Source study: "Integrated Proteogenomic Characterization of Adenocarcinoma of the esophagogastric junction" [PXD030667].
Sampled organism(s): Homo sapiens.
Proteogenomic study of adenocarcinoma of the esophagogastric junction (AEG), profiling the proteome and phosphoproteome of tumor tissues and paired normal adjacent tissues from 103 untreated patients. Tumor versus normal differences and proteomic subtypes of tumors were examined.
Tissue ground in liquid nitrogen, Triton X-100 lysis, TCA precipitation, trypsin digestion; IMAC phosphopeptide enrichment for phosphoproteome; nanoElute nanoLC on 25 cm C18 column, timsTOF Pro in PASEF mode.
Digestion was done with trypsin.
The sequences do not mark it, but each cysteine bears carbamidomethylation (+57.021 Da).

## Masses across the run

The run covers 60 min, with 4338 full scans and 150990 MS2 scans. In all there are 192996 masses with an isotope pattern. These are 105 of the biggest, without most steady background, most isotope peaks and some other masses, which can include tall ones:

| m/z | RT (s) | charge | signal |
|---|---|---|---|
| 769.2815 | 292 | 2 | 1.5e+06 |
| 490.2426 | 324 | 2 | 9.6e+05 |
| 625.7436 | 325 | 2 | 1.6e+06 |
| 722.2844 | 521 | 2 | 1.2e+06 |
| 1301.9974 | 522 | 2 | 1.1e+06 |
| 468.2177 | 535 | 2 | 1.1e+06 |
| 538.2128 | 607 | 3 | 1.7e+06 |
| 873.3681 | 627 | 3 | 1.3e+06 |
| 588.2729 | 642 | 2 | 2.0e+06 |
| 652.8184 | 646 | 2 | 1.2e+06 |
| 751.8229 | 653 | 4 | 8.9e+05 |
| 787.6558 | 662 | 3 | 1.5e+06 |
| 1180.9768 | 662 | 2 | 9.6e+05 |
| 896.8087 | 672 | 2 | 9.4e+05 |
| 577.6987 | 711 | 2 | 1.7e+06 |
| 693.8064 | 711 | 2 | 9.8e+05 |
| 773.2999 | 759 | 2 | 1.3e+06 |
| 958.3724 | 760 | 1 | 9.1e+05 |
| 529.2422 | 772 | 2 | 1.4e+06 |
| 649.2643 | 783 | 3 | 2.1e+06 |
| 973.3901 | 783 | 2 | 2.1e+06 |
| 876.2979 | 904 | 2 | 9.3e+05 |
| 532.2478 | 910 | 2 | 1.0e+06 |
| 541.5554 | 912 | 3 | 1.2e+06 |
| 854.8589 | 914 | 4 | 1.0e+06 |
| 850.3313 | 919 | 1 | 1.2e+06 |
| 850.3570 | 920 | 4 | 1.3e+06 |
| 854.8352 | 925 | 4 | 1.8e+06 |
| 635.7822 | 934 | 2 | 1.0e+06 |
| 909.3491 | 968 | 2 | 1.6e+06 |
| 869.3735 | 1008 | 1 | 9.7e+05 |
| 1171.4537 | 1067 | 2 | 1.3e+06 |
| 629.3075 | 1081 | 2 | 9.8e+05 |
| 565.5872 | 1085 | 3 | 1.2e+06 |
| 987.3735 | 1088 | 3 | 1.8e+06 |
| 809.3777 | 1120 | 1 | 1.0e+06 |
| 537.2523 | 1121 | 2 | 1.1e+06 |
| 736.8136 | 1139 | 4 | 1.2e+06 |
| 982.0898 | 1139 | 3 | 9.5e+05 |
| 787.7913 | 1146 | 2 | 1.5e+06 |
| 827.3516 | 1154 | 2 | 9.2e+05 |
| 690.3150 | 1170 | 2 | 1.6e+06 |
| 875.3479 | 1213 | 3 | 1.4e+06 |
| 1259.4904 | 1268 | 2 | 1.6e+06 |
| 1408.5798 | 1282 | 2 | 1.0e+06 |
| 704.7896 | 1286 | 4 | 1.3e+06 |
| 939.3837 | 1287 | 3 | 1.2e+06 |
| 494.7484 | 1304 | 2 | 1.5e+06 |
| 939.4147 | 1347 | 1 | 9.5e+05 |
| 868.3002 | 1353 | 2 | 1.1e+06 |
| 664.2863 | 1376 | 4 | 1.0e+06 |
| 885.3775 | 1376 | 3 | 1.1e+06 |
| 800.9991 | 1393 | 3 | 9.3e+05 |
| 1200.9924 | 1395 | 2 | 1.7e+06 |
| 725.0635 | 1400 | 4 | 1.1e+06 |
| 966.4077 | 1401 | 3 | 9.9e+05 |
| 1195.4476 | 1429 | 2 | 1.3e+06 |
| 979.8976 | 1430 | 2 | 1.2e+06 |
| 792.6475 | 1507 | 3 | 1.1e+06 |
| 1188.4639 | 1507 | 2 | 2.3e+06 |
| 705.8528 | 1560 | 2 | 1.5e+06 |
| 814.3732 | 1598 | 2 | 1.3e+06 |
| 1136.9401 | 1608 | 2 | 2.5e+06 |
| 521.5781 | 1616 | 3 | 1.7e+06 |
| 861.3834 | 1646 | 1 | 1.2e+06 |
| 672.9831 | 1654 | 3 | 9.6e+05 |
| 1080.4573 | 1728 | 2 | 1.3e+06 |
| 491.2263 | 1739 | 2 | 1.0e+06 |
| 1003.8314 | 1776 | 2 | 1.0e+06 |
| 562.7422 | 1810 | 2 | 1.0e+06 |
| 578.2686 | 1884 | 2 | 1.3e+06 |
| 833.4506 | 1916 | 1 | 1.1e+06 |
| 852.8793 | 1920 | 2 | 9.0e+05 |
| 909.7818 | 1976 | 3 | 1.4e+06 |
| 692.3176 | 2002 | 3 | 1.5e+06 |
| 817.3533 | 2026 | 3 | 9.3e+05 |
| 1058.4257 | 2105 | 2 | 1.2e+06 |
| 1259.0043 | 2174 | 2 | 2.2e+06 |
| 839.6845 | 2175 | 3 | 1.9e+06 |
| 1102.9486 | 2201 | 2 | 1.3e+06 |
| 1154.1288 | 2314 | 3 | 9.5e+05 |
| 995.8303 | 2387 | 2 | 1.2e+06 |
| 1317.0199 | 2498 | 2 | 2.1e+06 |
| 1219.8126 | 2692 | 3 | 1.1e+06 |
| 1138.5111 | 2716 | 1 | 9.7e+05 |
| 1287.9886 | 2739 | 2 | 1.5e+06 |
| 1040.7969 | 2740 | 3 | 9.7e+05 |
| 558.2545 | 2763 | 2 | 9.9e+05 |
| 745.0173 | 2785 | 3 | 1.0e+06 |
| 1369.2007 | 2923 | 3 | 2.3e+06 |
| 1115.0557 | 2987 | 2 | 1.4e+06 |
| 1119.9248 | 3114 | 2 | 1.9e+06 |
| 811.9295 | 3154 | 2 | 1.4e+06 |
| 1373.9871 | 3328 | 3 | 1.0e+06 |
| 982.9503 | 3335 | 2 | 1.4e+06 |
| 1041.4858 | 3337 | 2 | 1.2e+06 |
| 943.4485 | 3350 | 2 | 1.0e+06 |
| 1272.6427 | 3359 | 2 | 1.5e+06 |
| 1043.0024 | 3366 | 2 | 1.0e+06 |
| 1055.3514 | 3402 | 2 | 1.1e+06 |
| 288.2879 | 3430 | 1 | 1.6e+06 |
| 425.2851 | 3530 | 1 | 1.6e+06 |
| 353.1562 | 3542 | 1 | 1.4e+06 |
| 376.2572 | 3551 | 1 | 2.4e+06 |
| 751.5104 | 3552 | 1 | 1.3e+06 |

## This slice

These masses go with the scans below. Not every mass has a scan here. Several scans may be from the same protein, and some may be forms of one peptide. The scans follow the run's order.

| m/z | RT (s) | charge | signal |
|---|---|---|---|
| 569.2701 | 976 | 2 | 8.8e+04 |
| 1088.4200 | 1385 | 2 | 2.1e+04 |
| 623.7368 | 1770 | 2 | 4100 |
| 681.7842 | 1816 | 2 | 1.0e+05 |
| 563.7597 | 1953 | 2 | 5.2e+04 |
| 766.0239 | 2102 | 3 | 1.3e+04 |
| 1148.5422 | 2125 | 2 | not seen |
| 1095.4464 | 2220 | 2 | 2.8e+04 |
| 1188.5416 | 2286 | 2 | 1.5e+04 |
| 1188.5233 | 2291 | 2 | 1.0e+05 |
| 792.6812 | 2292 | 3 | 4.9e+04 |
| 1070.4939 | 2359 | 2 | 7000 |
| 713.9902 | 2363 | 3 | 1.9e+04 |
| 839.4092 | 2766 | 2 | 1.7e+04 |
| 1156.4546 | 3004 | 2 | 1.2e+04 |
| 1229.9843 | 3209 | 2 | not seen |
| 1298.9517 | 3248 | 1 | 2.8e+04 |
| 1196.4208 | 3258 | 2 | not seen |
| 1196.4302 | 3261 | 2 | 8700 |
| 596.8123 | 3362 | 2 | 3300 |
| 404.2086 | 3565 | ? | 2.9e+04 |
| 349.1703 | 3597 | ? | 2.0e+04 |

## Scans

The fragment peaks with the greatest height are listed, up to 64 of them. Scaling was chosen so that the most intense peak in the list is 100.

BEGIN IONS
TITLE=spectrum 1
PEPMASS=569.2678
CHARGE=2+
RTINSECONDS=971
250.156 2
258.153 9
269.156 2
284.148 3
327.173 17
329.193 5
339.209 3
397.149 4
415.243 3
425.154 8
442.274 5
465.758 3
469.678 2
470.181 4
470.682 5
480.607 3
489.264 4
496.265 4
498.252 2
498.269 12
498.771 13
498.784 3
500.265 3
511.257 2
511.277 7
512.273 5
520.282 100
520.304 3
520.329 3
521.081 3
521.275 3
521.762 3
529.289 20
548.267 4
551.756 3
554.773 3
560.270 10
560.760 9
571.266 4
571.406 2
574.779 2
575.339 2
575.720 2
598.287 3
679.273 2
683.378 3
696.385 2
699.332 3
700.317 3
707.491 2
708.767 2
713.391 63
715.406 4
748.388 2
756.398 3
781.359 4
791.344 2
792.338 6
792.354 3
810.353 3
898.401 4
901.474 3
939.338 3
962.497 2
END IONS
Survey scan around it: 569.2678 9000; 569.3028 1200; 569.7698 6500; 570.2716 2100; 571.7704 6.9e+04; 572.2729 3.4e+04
Peptide call: RTS(ph)PSSLPGR, probability 98%
Source protein: Transmembrane protein 201 (TMEM201, Q5SNT2)
Marked peaks: 258.153 is b2; 327.173 is b3-H3PO4; 329.193 is y3; 425.154 is b3; 442.274 is y4; 511.257 is b5-H3PO4; 512.273 is y5-NH3; 520.282 is precursor-H3PO4 2+; 560.270 is precursor-H2O 2+; 560.760 is precursor-NH3 2+; 598.287 is b6-H3PO4; 713.391 is y7; 791.344 is b7-H2O; 792.338 is b7-NH3

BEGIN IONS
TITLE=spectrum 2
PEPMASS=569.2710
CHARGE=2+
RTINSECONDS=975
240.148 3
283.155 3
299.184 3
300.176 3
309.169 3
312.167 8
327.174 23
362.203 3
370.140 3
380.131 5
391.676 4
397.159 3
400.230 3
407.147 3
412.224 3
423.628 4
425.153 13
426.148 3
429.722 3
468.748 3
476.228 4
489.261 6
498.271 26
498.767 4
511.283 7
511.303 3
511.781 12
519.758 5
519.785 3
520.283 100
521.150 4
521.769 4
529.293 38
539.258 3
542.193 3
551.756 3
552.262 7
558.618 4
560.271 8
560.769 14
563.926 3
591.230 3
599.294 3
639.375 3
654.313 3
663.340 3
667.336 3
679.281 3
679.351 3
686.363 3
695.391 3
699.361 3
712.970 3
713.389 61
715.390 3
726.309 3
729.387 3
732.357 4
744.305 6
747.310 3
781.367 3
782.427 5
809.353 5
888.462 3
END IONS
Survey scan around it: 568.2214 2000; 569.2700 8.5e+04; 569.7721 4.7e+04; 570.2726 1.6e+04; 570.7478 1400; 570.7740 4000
Peptide call: RTS(ph)PSSLPGR, probability 85%
Source protein: Transmembrane protein 201 (TMEM201, Q5SNT2)
Marked peaks: 240.148 is b2-H2O; 312.167 is y3-NH3; 327.174 is b3-H3PO4; 397.159 is a3; 407.147 is b3-H2O; 425.153 is b3; 511.303 is y5-H2O; 520.283 is precursor-H3PO4 2+; 560.271 is precursor-H2O 2+; 560.769 is precursor-NH3 2+; 591.230 is b5-H2O; 695.391 is y7-H2O; 713.389 is y7; 782.427 is y8-H3PO4; 809.353 is b7

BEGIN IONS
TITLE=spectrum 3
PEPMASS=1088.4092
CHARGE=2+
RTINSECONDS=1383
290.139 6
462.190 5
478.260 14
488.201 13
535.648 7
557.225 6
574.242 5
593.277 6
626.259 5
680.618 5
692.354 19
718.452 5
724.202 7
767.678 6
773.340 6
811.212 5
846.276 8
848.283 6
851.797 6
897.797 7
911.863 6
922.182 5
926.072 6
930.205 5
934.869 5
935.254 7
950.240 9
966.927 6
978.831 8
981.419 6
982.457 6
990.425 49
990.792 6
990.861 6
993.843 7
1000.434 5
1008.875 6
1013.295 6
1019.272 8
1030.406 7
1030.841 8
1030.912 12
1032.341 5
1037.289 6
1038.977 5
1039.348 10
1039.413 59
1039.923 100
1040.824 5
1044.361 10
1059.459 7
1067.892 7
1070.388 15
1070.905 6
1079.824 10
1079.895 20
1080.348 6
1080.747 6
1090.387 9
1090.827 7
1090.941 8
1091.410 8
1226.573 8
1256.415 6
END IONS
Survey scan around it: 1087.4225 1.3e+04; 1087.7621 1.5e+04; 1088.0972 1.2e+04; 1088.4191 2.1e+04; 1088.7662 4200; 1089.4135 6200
Peptide call: KEDDS(ph)S(ph)QSSTCVVDTTTR, probability 80%
Source protein: Transmembrane protein 201 (TMEM201, Q5SNT2), if the peptide is right
Marked peaks: 478.260 is y4; 488.201 is b4; 557.225 is b5-H3PO4; 692.354 is y6; 950.240 is b7; 1019.272 is b8-H2O; 1037.289 is b8; 1039.413 is precursor-H3PO4 2+; 1039.923 is precursor-H3PO4 2+ isotope; 1079.895 is precursor-NH3 2+; 1226.573 is y11

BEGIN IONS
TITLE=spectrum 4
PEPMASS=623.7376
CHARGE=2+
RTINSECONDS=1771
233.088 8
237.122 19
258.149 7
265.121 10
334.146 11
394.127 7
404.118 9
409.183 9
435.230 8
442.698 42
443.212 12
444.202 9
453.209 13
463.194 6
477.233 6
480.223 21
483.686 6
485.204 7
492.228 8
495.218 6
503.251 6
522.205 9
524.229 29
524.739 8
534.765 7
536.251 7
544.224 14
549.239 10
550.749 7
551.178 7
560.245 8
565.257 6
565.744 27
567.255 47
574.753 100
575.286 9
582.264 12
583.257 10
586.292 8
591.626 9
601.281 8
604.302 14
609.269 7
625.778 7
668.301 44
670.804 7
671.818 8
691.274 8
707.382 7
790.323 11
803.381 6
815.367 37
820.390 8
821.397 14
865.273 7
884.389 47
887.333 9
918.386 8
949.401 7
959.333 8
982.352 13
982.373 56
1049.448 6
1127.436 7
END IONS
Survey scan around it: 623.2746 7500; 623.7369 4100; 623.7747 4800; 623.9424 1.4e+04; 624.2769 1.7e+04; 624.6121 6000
Peptide call: TYS(ph)FTSAM(ox)SR, probability 99%
Source protein: Ral GTPase-activating protein subunit alpha-2 (RALGAPA2, Q2PPJ7)
Marked peaks: 237.122 is a2; 265.121 is b2; 334.146 is b3-H3PO4; 404.118 is a3; 409.183 is y3; 442.698 is y8-H3PO4 2+; 463.194 is y4-NH3; 480.223 is y4; 524.229 is y9-H3PO4 2+; 549.239 is y5-H2O; 567.255 is y5; 574.753 is precursor-H3PO4 2+; 582.264 is b5-H3PO4; 604.302 is y6-CH4SO; 668.301 is y6; 815.367 is y7; 884.389 is y8-H3PO4; 982.373 is y8; 1127.436 is y9-H2O

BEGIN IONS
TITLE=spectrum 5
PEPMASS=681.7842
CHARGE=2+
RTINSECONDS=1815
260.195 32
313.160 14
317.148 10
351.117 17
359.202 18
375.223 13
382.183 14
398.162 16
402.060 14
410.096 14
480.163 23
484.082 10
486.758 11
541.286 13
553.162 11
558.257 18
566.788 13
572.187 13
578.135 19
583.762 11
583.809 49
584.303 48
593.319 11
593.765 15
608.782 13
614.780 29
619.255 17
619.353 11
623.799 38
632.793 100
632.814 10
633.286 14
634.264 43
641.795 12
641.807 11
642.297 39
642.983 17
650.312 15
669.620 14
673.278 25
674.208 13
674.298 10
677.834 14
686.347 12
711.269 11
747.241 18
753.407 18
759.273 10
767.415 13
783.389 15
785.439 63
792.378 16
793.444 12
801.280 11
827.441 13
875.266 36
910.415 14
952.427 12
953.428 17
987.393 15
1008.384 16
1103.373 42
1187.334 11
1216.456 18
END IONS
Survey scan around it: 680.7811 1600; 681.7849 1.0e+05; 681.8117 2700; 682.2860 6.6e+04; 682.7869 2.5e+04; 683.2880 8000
Peptide call: RSS(ph)S(ph)PAELDLK, probability 50% / RS(ph)SS(ph)PAELDLK, probability 45%
Source protein: Ral GTPase-activating protein subunit alpha-2 (RALGAPA2, Q2PPJ7)
Marked peaks under the best match: 260.195 is y2; 313.160 is b3-H3PO4; 375.223 is y3; 480.163 is b4-H3PO4; 578.135 is b4; 632.793 is precursor-H3PO4 2+; 673.278 is precursor-NH3 2+; 767.415 is y7-H2O; 785.439 is y7; 875.266 is b7; 952.427 is y8; 1103.373 is b9; 1216.456 is b10

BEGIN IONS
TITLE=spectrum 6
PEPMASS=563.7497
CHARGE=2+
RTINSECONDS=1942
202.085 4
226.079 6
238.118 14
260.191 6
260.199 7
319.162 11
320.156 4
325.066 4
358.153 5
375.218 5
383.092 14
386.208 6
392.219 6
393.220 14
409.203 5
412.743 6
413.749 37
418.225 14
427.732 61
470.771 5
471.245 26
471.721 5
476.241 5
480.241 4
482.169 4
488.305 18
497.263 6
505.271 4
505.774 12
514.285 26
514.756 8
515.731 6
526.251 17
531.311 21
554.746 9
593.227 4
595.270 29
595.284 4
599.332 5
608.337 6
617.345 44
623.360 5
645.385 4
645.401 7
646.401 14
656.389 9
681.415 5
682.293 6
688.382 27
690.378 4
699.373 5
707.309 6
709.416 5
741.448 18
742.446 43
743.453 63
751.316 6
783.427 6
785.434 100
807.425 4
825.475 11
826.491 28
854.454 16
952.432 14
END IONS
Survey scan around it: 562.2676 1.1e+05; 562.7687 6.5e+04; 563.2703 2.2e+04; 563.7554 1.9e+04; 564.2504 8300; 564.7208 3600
Peptide call: SSS(ph)PAELDLK, probability 99%
Source protein: Ral GTPase-activating protein subunit alpha-2 (RALGAPA2, Q2PPJ7)
Marked peaks: 375.218 is y3; 393.220 is y7 2+; 427.732 is y8-H3PO4 2+; 471.245 is y9-H3PO4 2+; 488.305 is y4; 554.746 is precursor-H2O 2+; 599.332 is y5-H2O; 617.345 is y5; 688.382 is y6; 785.434 is y7; 854.454 is y8-H3PO4; 952.432 is y8

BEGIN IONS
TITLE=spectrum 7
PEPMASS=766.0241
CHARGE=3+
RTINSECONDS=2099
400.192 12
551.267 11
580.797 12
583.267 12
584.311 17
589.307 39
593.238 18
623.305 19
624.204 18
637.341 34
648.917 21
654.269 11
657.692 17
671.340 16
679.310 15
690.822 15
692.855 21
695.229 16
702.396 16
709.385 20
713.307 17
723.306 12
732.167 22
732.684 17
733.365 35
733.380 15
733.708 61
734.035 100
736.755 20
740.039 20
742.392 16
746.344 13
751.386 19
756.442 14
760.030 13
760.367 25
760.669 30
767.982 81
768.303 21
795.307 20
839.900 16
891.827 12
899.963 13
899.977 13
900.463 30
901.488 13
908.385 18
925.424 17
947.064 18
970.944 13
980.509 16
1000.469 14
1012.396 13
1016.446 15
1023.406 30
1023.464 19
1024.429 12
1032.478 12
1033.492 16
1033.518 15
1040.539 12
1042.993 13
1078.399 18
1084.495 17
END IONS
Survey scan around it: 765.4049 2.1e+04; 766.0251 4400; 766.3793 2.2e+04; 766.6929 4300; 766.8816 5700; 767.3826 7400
Peptide call: RSSS(ph)PAELDLKDDLQQTQGK, probability 65% / RS(ph)SSPAELDLKDDLQQTQGK, probability 15% / RSS(ph)SPAELDLKDDLQQTQGK, probability 10%
Source protein: Ral GTPase-activating protein subunit alpha-2 (RALGAPA2, Q2PPJ7)
Marked peaks under the best match: 400.192 is b4-H3PO4; 580.797 is y10 2+; 637.341 is y11 2+; 671.340 is y6-H2O; 733.380 is precursor-H3PO4 3+; 742.392 is y13-H2O 2+; 751.386 is y13 2+; 760.030 is precursor-H2O 3+; 760.367 is precursor-NH3 3+; 795.307 is b7; 899.963 is y16 2+; 908.385 is b8; 925.424 is b9-H3PO4; 1023.406 is b9; 1032.478 is y9

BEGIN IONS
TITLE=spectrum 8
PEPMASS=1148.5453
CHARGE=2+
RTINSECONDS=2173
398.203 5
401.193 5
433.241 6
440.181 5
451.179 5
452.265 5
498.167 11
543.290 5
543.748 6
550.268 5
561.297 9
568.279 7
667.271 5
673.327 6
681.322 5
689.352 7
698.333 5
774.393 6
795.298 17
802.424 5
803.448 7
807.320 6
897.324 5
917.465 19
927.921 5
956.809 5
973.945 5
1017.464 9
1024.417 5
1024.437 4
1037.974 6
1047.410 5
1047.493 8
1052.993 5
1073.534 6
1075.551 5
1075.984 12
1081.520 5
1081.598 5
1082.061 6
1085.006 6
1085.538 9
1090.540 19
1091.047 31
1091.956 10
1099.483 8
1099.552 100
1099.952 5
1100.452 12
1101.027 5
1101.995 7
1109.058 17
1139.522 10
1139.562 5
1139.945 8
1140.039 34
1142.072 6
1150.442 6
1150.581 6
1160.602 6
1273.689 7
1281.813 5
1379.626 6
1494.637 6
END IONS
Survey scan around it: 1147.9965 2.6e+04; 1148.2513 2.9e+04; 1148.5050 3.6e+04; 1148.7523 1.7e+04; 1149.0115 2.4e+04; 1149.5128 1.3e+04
Peptide call: RSSS(ph)PAELDLKDDLQQTQGK, probability 60% / RS(ph)SSPAELDLKDDLQQTQGK, probability 20% / RSS(ph)SPAELDLKDDLQQTQGK, probability 15%
Source protein: Ral GTPase-activating protein subunit alpha-2 (RALGAPA2, Q2PPJ7)
Marked peaks under the best match: 433.241 is y4; 498.167 is b4; 543.290 is y5-H2O; 561.297 is y5; 568.279 is b6-H3PO4; 681.322 is b12-H2O 2+; 689.352 is y6; 795.298 is b7; 917.465 is y8; 973.945 is b17-H2O 2+; 1037.974 is b18-H2O 2+; 1099.552 is precursor-H3PO4 2+; 1139.522 is precursor-H2O 2+; 1140.039 is precursor-NH3 2+; 1160.602 is y10; 1273.689 is y11; 1379.626 is b12; 1494.637 is b13

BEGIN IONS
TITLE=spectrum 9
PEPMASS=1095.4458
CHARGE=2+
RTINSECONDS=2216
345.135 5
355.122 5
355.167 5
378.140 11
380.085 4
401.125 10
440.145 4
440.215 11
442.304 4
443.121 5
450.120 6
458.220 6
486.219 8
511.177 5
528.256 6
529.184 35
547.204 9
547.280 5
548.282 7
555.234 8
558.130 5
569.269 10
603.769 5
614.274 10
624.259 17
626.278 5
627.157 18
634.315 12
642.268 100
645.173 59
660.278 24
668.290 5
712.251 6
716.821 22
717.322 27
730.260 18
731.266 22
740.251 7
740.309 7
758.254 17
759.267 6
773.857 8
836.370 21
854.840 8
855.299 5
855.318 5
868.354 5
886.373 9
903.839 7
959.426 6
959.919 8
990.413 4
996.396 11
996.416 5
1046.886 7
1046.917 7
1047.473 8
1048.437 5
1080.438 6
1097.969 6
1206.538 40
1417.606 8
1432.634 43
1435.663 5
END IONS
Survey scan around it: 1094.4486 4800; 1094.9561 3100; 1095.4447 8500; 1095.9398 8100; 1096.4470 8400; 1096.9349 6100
Peptide call: SSS(ph)TSDIPEPLCSDSSQGQK, probability 40% / SSST(ph)SDIPEPLCSDSSQGQK, probability 25% / SS(ph)STSDIPEPLCSDSSQGQK, probability 15% / SSSTS(ph)DIPEPLCSDSSQGQK, probability 10%
Source protein: Ral GTPase-activating protein subunit alpha-2 (RALGAPA2, Q2PPJ7)
Marked peaks under the best match: 345.135 is b4-H3PO4; 443.121 is b4; 547.204 is b6-H3PO4; 547.280 is y5; 603.769 is y11 2+; 627.157 is b6-H2O; 634.315 is y6; 645.173 is b6; 660.278 is b7-H3PO4; 668.290 is y12 2+; 716.821 is y13 2+; 717.322 is y13 2+ isotope; 730.260 is a7; 740.251 is b7-H2O; 758.254 is b7; 836.370 is y8; 855.318 is b8; 886.373 is b9-H3PO4; 959.426 is y18-H3PO4 2+; 959.919 is y18-H3PO4 2+ isotope; 996.396 is y9; 1206.538 is y11; 1432.634 is y13

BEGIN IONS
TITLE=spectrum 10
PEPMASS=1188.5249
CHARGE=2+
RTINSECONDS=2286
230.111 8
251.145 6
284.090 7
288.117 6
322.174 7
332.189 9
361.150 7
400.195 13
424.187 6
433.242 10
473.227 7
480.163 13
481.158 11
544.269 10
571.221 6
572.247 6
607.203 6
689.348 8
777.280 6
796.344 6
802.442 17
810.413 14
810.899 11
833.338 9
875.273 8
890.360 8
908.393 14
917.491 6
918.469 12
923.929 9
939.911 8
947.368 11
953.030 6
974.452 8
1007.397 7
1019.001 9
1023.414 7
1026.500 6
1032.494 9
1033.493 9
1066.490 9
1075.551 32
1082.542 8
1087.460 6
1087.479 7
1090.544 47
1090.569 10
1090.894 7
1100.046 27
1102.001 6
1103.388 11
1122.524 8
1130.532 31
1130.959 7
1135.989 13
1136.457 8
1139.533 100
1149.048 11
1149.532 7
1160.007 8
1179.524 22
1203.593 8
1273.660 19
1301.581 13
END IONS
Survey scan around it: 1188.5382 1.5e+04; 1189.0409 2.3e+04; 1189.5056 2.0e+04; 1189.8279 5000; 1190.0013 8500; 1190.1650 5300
Peptide call: RS(ph)SS(ph)PAELDLKDDLQQTQGK, probability 45% / RSS(ph)S(ph)PAELDLKDDLQQTQGK, probability 45% / RS(ph)S(ph)SPAELDLKDDLQQTQGK, probability 10%
Source protein: Ral GTPase-activating protein subunit alpha-2 (RALGAPA2, Q2PPJ7)
Marked peaks under the best match: 332.189 is y3; 433.242 is y4; 480.163 is b4-H3PO4; 544.269 is y5-NH3; 689.348 is y6; 777.280 is b7-H3PO4; 802.442 is y7; 875.273 is b7; 890.360 is b8-H3PO4; 908.393 is b15 2+; 974.452 is y17-H2O 2+; 1032.494 is y9; 1033.493 is y9 isotope; 1066.490 is b19-H3PO4 2+; 1103.388 is b9; 1139.533 is precursor-H3PO4 2+; 1179.524 is precursor-H2O 2+; 1273.660 is y11

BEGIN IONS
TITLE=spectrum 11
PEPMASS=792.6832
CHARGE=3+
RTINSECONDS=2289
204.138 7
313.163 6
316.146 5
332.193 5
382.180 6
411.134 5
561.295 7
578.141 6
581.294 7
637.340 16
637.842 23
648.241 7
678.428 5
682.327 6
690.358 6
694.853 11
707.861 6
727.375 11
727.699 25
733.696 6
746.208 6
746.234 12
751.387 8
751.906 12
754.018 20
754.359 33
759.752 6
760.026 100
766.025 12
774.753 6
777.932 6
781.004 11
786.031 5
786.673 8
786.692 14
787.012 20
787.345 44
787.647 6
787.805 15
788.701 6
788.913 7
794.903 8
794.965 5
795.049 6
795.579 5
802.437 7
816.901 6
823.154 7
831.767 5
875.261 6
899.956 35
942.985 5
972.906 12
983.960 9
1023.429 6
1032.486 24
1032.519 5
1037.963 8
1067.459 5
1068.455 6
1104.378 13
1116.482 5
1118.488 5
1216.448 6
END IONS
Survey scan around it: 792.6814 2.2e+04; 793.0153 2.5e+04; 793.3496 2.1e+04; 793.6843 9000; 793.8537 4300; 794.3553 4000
Peptide call: RS(ph)SS(ph)PAELDLKDDLQQTQGK, probability 60% / RSS(ph)S(ph)PAELDLKDDLQQTQGK, probability 40%
Source protein: Ral GTPase-activating protein subunit alpha-2 (RALGAPA2, Q2PPJ7)
Marked peaks under the best match: 204.138 is y2; 313.163 is b3-H3PO4; 332.193 is y3; 411.134 is b3; 561.295 is y5; 578.141 is b4; 637.340 is y11 2+; 637.842 is y11 2+ isotope; 648.241 is b6-H3PO4; 694.853 is y12 2+; 746.234 is b6; 751.387 is y13 2+; 760.026 is precursor-H3PO4 3+; 786.692 is precursor-H2O 3+; 787.012 is precursor-NH3 3+; 787.345 is precursor-NH3 3+ isotope; 787.805 is b13 2+; 802.437 is y7; 875.261 is b7; 899.956 is y16 2+; 1032.486 is y9; 1037.963 is b18-H3PO4 2+; 1118.488 is b10-H3PO4; 1216.448 is b10

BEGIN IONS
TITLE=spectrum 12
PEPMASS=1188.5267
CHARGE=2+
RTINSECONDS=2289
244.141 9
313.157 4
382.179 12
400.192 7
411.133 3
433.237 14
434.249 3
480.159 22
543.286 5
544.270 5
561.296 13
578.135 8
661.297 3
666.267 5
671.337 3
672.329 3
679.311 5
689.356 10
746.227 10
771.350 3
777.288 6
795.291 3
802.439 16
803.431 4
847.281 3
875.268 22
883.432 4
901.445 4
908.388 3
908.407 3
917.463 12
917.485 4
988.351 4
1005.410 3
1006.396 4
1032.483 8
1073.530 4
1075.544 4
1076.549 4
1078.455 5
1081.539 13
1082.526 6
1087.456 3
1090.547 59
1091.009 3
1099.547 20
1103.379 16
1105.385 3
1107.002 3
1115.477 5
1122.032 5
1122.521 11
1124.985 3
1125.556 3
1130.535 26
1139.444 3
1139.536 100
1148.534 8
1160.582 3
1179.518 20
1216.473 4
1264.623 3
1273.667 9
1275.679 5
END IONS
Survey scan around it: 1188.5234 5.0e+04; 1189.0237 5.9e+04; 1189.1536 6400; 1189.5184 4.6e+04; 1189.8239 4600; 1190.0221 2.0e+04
Peptide call: RSS(ph)S(ph)PAELDLKDDLQQTQGK, probability 70% / RS(ph)SS(ph)PAELDLKDDLQQTQGK, probability 30%
Source protein: Ral GTPase-activating protein subunit alpha-2 (RALGAPA2, Q2PPJ7)
Marked peaks under the best match: 244.141 is b2; 313.157 is b3-H3PO4; 411.133 is b3; 433.237 is y4; 480.159 is b4-H3PO4; 543.286 is y5-H2O; 544.270 is y5-NH3; 561.296 is y5; 578.135 is b4; 671.337 is y6-H2O; 672.329 is y6-NH3; 689.356 is y6; 746.227 is b6; 777.288 is b7-H3PO4; 802.439 is y7; 875.268 is b7; 908.388 is b15 2+; 917.463 is y8; 988.351 is b8; 1005.410 is b9-H3PO4; 1032.483 is y9; 1078.455 is b18-NH3 2+; 1103.379 is b9; 1115.477 is b19 2+; 1139.536 is precursor-H3PO4 2+; 1160.582 is y10; 1179.518 is precursor-H2O 2+; 1216.473 is b10; 1273.667 is y11

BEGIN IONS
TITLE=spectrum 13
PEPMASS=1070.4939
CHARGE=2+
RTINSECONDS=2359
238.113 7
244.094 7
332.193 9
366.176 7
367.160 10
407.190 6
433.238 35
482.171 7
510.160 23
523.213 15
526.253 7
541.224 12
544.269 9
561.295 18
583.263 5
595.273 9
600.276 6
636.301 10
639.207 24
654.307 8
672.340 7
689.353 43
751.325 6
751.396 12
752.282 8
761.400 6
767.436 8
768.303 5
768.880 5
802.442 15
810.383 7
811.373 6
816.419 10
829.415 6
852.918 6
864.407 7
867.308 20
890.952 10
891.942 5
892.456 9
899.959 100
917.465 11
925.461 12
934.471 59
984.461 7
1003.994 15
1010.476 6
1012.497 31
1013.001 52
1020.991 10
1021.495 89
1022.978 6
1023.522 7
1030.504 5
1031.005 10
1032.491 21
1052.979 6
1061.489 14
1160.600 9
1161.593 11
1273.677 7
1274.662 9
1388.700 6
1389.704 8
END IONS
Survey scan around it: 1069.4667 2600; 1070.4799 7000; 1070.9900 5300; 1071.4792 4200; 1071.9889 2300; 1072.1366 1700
Peptide call: SSS(ph)PAELDLKDDLQQTQGK, probability 90%
Source protein: Ral GTPase-activating protein subunit alpha-2 (RALGAPA2, Q2PPJ7)
Marked peaks: 244.094 is b3-H3PO4; 332.193 is y3; 433.238 is y4; 510.160 is b5; 526.253 is internal PAELD; 541.224 is b6-H3PO4; 544.269 is y5-NH3; 561.295 is y5; 639.207 is b6; 654.307 is b7-H3PO4; 672.340 is y6-NH3; 689.353 is y6; 751.396 is y13 2+; 752.282 is b7; 802.442 is y7; 867.308 is b8; 890.952 is y16-H2O 2+; 899.959 is y16 2+; 917.465 is y8; 934.471 is y17-H3PO4 2+; 1021.495 is precursor-H3PO4 2+; 1032.491 is y9; 1061.489 is precursor-H2O 2+; 1160.600 is y10; 1273.677 is y11; 1388.700 is y12; 1389.704 is y12 isotope

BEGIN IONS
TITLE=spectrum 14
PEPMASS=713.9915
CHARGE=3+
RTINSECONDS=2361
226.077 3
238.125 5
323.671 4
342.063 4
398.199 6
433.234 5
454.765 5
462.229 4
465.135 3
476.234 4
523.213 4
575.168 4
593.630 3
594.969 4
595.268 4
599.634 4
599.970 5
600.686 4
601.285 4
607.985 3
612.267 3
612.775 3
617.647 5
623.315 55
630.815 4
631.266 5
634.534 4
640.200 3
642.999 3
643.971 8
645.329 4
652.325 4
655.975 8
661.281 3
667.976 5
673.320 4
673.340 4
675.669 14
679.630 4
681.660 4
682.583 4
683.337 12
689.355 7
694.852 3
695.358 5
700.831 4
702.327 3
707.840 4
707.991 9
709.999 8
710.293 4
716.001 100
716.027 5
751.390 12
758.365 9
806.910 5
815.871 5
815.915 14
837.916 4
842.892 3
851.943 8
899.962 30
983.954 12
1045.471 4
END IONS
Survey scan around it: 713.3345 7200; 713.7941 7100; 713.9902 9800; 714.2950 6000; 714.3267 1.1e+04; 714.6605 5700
Peptide call: SSS(ph)PAELDLKDDLQQTQGK, probability 45% / S(ph)SSPAELDLKDDLQQTQGK, probability 30% / SS(ph)SPAELDLKDDLQQTQGK, probability 15%
Source protein: Ral GTPase-activating protein subunit alpha-2 (RALGAPA2, Q2PPJ7)
Marked peaks under the best match: 433.234 is y4; 612.267 is b11 2+; 612.775 is b11 2+ isotope; 655.975 is y17 3+; 689.355 is y6; 694.852 is y12 2+; 695.358 is y12 2+ isotope; 707.991 is precursor-H2O 3+; 751.390 is y13 2+; 806.910 is y14-H2O 2+; 815.915 is y14 2+; 899.962 is y16 2+

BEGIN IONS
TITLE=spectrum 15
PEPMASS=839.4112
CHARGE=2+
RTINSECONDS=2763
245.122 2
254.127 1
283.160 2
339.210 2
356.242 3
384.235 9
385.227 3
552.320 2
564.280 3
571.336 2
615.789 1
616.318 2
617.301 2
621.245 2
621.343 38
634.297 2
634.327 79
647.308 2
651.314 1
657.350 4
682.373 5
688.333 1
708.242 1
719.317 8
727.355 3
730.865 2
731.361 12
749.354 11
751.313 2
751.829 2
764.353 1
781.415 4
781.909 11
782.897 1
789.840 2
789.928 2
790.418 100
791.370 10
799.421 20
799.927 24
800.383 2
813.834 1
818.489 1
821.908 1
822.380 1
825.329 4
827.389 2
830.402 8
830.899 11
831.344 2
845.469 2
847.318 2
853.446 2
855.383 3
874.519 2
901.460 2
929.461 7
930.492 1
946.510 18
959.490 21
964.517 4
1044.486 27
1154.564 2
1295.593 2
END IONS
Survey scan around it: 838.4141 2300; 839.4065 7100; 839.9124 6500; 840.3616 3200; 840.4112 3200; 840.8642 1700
Peptide call: RGGIPAS(ph)PIDPFQSR, probability 90%
Source protein: E3 ubiquitin-protein ligase TRIM47 (TRIM47, Q96LD4)
Marked peaks: 245.122 is y2-NH3; 254.127 is b3-NH3; 384.235 is b4; 552.320 is b6; 616.318 is y5-H2O; 617.301 is y5-NH3; 621.343 is b7-H3PO4; 634.327 is y5; 719.317 is b7; 749.354 is y6; 790.418 is precursor-H3PO4 2+; 830.402 is precursor-H2O 2+; 830.899 is precursor-NH3 2+; 901.460 is a9; 929.461 is b9; 946.510 is b10-H3PO4; 959.490 is y8; 1044.486 is b10

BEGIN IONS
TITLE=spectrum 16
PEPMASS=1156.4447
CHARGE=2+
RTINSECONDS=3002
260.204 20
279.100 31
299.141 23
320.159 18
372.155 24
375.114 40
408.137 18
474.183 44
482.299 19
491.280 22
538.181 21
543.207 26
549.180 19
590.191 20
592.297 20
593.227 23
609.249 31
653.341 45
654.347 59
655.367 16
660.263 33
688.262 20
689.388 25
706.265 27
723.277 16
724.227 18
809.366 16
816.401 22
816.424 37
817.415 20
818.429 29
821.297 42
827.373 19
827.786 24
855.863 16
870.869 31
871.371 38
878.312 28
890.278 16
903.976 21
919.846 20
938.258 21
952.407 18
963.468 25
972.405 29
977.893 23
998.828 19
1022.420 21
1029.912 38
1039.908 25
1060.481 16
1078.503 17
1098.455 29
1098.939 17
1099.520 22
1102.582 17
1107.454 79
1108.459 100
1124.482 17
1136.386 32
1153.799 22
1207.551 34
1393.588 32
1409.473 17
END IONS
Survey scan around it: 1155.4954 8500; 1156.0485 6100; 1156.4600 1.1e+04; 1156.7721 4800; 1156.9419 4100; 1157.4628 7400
Peptide call: VGDSDYS(ph)DGEEDFYYTEIK, probability 98%
Source protein: Zinc finger protein 704 (ZNF704, Q6ZNC4)
Marked peaks: 375.114 is internal GDSD; 474.183 is b5; 653.341 is y5; 706.265 is b7-H3PO4; 816.424 is y6; 821.297 is b8-H3PO4; 870.869 is y14-H3PO4 2+; 871.371 is y14-H3PO4 2+ isotope; 878.312 is b9-H3PO4; 919.846 is y14 2+; 963.468 is y7; 1060.481 is y8-H2O; 1078.503 is y8; 1107.454 is precursor-H3PO4 2+; 1136.386 is b11-H3PO4; 1207.551 is y9; 1393.588 is y11

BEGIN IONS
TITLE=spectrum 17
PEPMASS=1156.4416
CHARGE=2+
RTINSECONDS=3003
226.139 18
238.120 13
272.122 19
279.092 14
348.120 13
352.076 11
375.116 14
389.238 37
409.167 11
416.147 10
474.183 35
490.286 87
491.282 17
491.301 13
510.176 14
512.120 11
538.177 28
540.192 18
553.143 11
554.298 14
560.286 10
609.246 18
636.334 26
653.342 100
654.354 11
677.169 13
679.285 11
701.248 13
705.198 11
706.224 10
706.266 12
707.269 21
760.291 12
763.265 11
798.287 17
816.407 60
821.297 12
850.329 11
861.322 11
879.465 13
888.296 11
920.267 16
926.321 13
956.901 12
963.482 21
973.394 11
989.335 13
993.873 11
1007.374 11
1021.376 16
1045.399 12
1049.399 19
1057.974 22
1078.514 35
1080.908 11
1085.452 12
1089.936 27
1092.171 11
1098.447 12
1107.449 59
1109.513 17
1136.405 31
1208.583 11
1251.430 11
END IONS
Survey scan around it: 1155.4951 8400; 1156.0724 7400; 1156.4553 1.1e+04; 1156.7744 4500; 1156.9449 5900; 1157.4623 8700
The same precursor as scan 16 and at about the same time. The peaks in common include that scan's b5, y5, y6, y7 and y8.
Peptide call: VGDSDYS(ph)DGEEDFYYTEIK, probability 98%
Source protein: Zinc finger protein 704 (ZNF704, Q6ZNC4)
Marked peaks: 272.122 is b3; 375.116 is internal GDSD; 389.238 is y3; 474.183 is b5; 490.286 is y4; 636.334 is y5-NH3; 653.342 is y5; 706.266 is b7-H3PO4; 816.407 is y6; 821.297 is b8-H3PO4; 963.482 is y7; 1007.374 is b10-H3PO4; 1078.514 is y8; 1107.449 is precursor-H3PO4 2+; 1136.405 is b11-H3PO4; 1251.430 is b12-H3PO4

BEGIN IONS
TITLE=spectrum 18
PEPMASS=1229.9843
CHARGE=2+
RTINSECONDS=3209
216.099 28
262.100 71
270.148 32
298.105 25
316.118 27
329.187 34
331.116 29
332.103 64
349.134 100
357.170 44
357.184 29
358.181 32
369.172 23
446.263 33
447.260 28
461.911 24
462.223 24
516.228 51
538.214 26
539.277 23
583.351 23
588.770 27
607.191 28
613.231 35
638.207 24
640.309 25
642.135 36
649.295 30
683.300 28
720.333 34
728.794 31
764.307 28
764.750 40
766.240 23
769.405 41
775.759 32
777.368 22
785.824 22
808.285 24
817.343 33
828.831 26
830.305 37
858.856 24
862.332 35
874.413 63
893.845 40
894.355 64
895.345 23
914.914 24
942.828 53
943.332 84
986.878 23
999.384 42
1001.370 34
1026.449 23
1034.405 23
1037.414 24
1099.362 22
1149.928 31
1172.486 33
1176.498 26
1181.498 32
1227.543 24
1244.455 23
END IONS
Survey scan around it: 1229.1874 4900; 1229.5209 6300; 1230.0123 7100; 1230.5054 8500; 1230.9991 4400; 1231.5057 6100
Peptide call: KEEENADS(ph)DDEGELQDLLSQD, probability 90%
Source protein: Zinc finger protein 830 (ZNF830, Q96NB3)
Marked peaks: 262.100 is y2; 332.103 is y3-NH3; 349.134 is y3; 369.172 is b3-H2O; 462.223 is y4; 516.228 is b4; 607.191 is b10 2+; 683.300 is b6-H2O; 764.750 is b13 2+; 893.845 is b16-H3PO4 2+; 942.828 is b16 2+; 943.332 is b16 2+ isotope; 999.384 is b17 2+; 1244.455 is b11-H3PO4

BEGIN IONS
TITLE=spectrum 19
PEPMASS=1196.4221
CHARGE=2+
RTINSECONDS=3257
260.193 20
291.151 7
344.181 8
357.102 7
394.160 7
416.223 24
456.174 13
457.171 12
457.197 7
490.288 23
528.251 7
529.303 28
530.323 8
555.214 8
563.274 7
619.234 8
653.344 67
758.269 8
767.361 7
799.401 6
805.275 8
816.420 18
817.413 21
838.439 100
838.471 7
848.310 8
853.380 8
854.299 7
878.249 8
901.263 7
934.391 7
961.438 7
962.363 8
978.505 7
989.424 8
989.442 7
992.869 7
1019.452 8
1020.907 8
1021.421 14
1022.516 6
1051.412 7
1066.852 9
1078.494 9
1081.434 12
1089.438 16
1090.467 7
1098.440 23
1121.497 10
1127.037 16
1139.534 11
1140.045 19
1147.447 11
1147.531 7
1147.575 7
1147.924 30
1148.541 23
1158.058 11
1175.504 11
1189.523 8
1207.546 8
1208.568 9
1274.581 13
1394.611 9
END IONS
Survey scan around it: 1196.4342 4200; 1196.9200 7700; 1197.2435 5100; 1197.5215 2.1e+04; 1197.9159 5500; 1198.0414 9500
Against scan 16, the neutral mass is about 79.95 Da heavier. Shared peaks include scan 16's y5, y6, y8 and y9.
Peptide call: VGDS(ph)DYS(ph)DGEEDFYYTEIK, probability 95%
Source protein: Zinc finger protein 704 (ZNF704, Q6ZNC4)
Marked peaks: 260.193 is y2; 344.181 is internal TEI; 394.160 is internal YTE; 456.174 is b5-H3PO4; 490.288 is y4; 619.234 is b6-H3PO4; 653.344 is y5; 799.401 is y6-NH3; 816.420 is y6; 901.263 is b8-H3PO4; 1078.494 is y8; 1147.447 is precursor-H3PO4 2+; 1189.523 is y9-H2O; 1207.546 is y9

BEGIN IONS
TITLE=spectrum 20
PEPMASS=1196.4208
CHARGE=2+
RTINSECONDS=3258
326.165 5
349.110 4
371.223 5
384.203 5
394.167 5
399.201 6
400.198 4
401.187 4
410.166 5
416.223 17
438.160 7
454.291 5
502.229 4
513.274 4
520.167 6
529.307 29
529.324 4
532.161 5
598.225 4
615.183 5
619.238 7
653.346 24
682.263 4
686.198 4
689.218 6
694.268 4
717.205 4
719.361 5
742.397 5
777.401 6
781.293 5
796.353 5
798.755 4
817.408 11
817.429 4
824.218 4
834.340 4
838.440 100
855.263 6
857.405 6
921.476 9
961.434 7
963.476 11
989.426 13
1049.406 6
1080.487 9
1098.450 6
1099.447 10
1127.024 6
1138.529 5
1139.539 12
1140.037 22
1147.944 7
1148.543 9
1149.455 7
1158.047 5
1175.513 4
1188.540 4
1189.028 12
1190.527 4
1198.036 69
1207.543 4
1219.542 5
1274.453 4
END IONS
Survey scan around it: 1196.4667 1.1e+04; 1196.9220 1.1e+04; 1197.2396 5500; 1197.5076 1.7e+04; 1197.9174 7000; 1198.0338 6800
Relative to scan 16, this peptide measures about 79.95 Da heavier. The peaks in common include scan 16's y5, y7 and y9.
Peptide call: VGDS(ph)DYS(ph)DGEEDFYYTEIK, probability 50% / VGDSDY(ph)S(ph)DGEEDFYYTEIK, probability 5%
Source protein: Zinc finger protein 704 (ZNF704, Q6ZNC4), if the peptide is right
Marked peaks under the best match: 371.223 is y3-H2O; 619.238 is b6-H3PO4; 653.346 is y5; 689.218 is a6; 717.205 is b6; 963.476 is y7; 1190.527 is y9-NH3; 1207.543 is y9

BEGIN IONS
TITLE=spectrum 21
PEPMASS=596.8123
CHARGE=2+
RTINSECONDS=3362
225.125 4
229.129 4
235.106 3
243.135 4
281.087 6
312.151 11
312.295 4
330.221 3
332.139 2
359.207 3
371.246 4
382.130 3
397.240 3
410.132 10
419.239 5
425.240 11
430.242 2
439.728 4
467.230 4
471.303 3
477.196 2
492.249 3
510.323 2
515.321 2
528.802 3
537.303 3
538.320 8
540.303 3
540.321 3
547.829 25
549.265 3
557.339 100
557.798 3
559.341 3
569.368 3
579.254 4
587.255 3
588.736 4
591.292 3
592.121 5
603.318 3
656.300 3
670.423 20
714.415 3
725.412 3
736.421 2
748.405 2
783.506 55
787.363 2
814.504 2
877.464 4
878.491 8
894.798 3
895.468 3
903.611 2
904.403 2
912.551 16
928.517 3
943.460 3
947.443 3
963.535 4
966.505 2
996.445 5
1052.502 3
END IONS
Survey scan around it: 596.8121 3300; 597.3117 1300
Peptide call: S(ph)LELIPLTAR, probability 75%
Source protein: Ral GTPase-activating protein subunit alpha-2 (RALGAPA2, Q2PPJ7), if the peptide is right
Marked peaks: 225.125 is internal LE-H2O; 229.129 is y2-NH3; 243.135 is internal LE; 281.087 is b2; 312.151 is b3-H3PO4; 410.132 is b3; 425.240 is b4-H3PO4; 538.320 is b5-H3PO4; 547.829 is precursor-H3PO4 2+; 557.339 is y5; 670.423 is y6; 783.506 is y7; 912.551 is y8

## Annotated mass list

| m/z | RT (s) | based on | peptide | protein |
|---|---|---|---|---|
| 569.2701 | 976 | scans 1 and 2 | RTS(ph)PSSLPGR | TMEM201 |
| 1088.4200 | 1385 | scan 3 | KEDDS(ph)S(ph)QSSTCVVDTTTR (uncertain) | TMEM201, if the peptide is right |
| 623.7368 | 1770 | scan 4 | TYS(ph)FTSAM(ox)SR | RALGAPA2 |
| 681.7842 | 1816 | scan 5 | RSS(ph)S(ph)PAELDLK (site uncertain) | RALGAPA2 |
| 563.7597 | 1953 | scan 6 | SSS(ph)PAELDLK | RALGAPA2 |
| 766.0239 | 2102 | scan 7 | RSSS(ph)PAELDLKDDLQQTQGK (site uncertain) | RALGAPA2 |
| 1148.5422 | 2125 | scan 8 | RSSS(ph)PAELDLKDDLQQTQGK (site uncertain) | RALGAPA2 |
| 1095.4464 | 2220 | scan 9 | SSS(ph)TSDIPEPLCSDSSQGQK (site uncertain) | RALGAPA2 |
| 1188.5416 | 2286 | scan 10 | RS(ph)SS(ph)PAELDLKDDLQQTQGK (site uncertain) | RALGAPA2 |
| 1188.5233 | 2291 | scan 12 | RSS(ph)S(ph)PAELDLKDDLQQTQGK (site uncertain) | RALGAPA2 |
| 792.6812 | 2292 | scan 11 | RS(ph)SS(ph)PAELDLKDDLQQTQGK (site uncertain) | RALGAPA2 |
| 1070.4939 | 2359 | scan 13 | SSS(ph)PAELDLKDDLQQTQGK | RALGAPA2 |
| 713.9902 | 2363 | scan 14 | SSS(ph)PAELDLKDDLQQTQGK (site uncertain) | RALGAPA2 |
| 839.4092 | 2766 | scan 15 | RGGIPAS(ph)PIDPFQSR | TRIM47 |
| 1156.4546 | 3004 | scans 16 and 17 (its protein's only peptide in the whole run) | VGDSDYS(ph)DGEEDFYYTEIK | ZNF704 (rests on one peptide) |
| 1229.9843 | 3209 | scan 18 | KEEENADS(ph)DDEGELQDLLSQD | ZNF830 |
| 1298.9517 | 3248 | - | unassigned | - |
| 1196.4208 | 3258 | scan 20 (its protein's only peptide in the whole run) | VGDS(ph)DYS(ph)DGEEDFYYTEIK (uncertain) | ZNF704, if the peptide is right (rests on one peptide) |
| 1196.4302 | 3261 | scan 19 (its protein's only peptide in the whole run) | VGDS(ph)DYS(ph)DGEEDFYYTEIK | ZNF704 (rests on one peptide) |
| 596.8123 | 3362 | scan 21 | S(ph)LELIPLTAR (uncertain) | RALGAPA2, if the peptide is right |
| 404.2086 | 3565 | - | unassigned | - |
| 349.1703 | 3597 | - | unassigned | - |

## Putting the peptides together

- Scans 4, 5, 6, 7, 8, 9, 10, 11, 12, 13 and 14: 6 peptides of Ral GTPase-activating protein subunit alpha-2 (RALGAPA2, Q2PPJ7). These scans cover residues 484-493, 764-783 and 818-837 of its 1873 residues. Scan 21 may belong here too.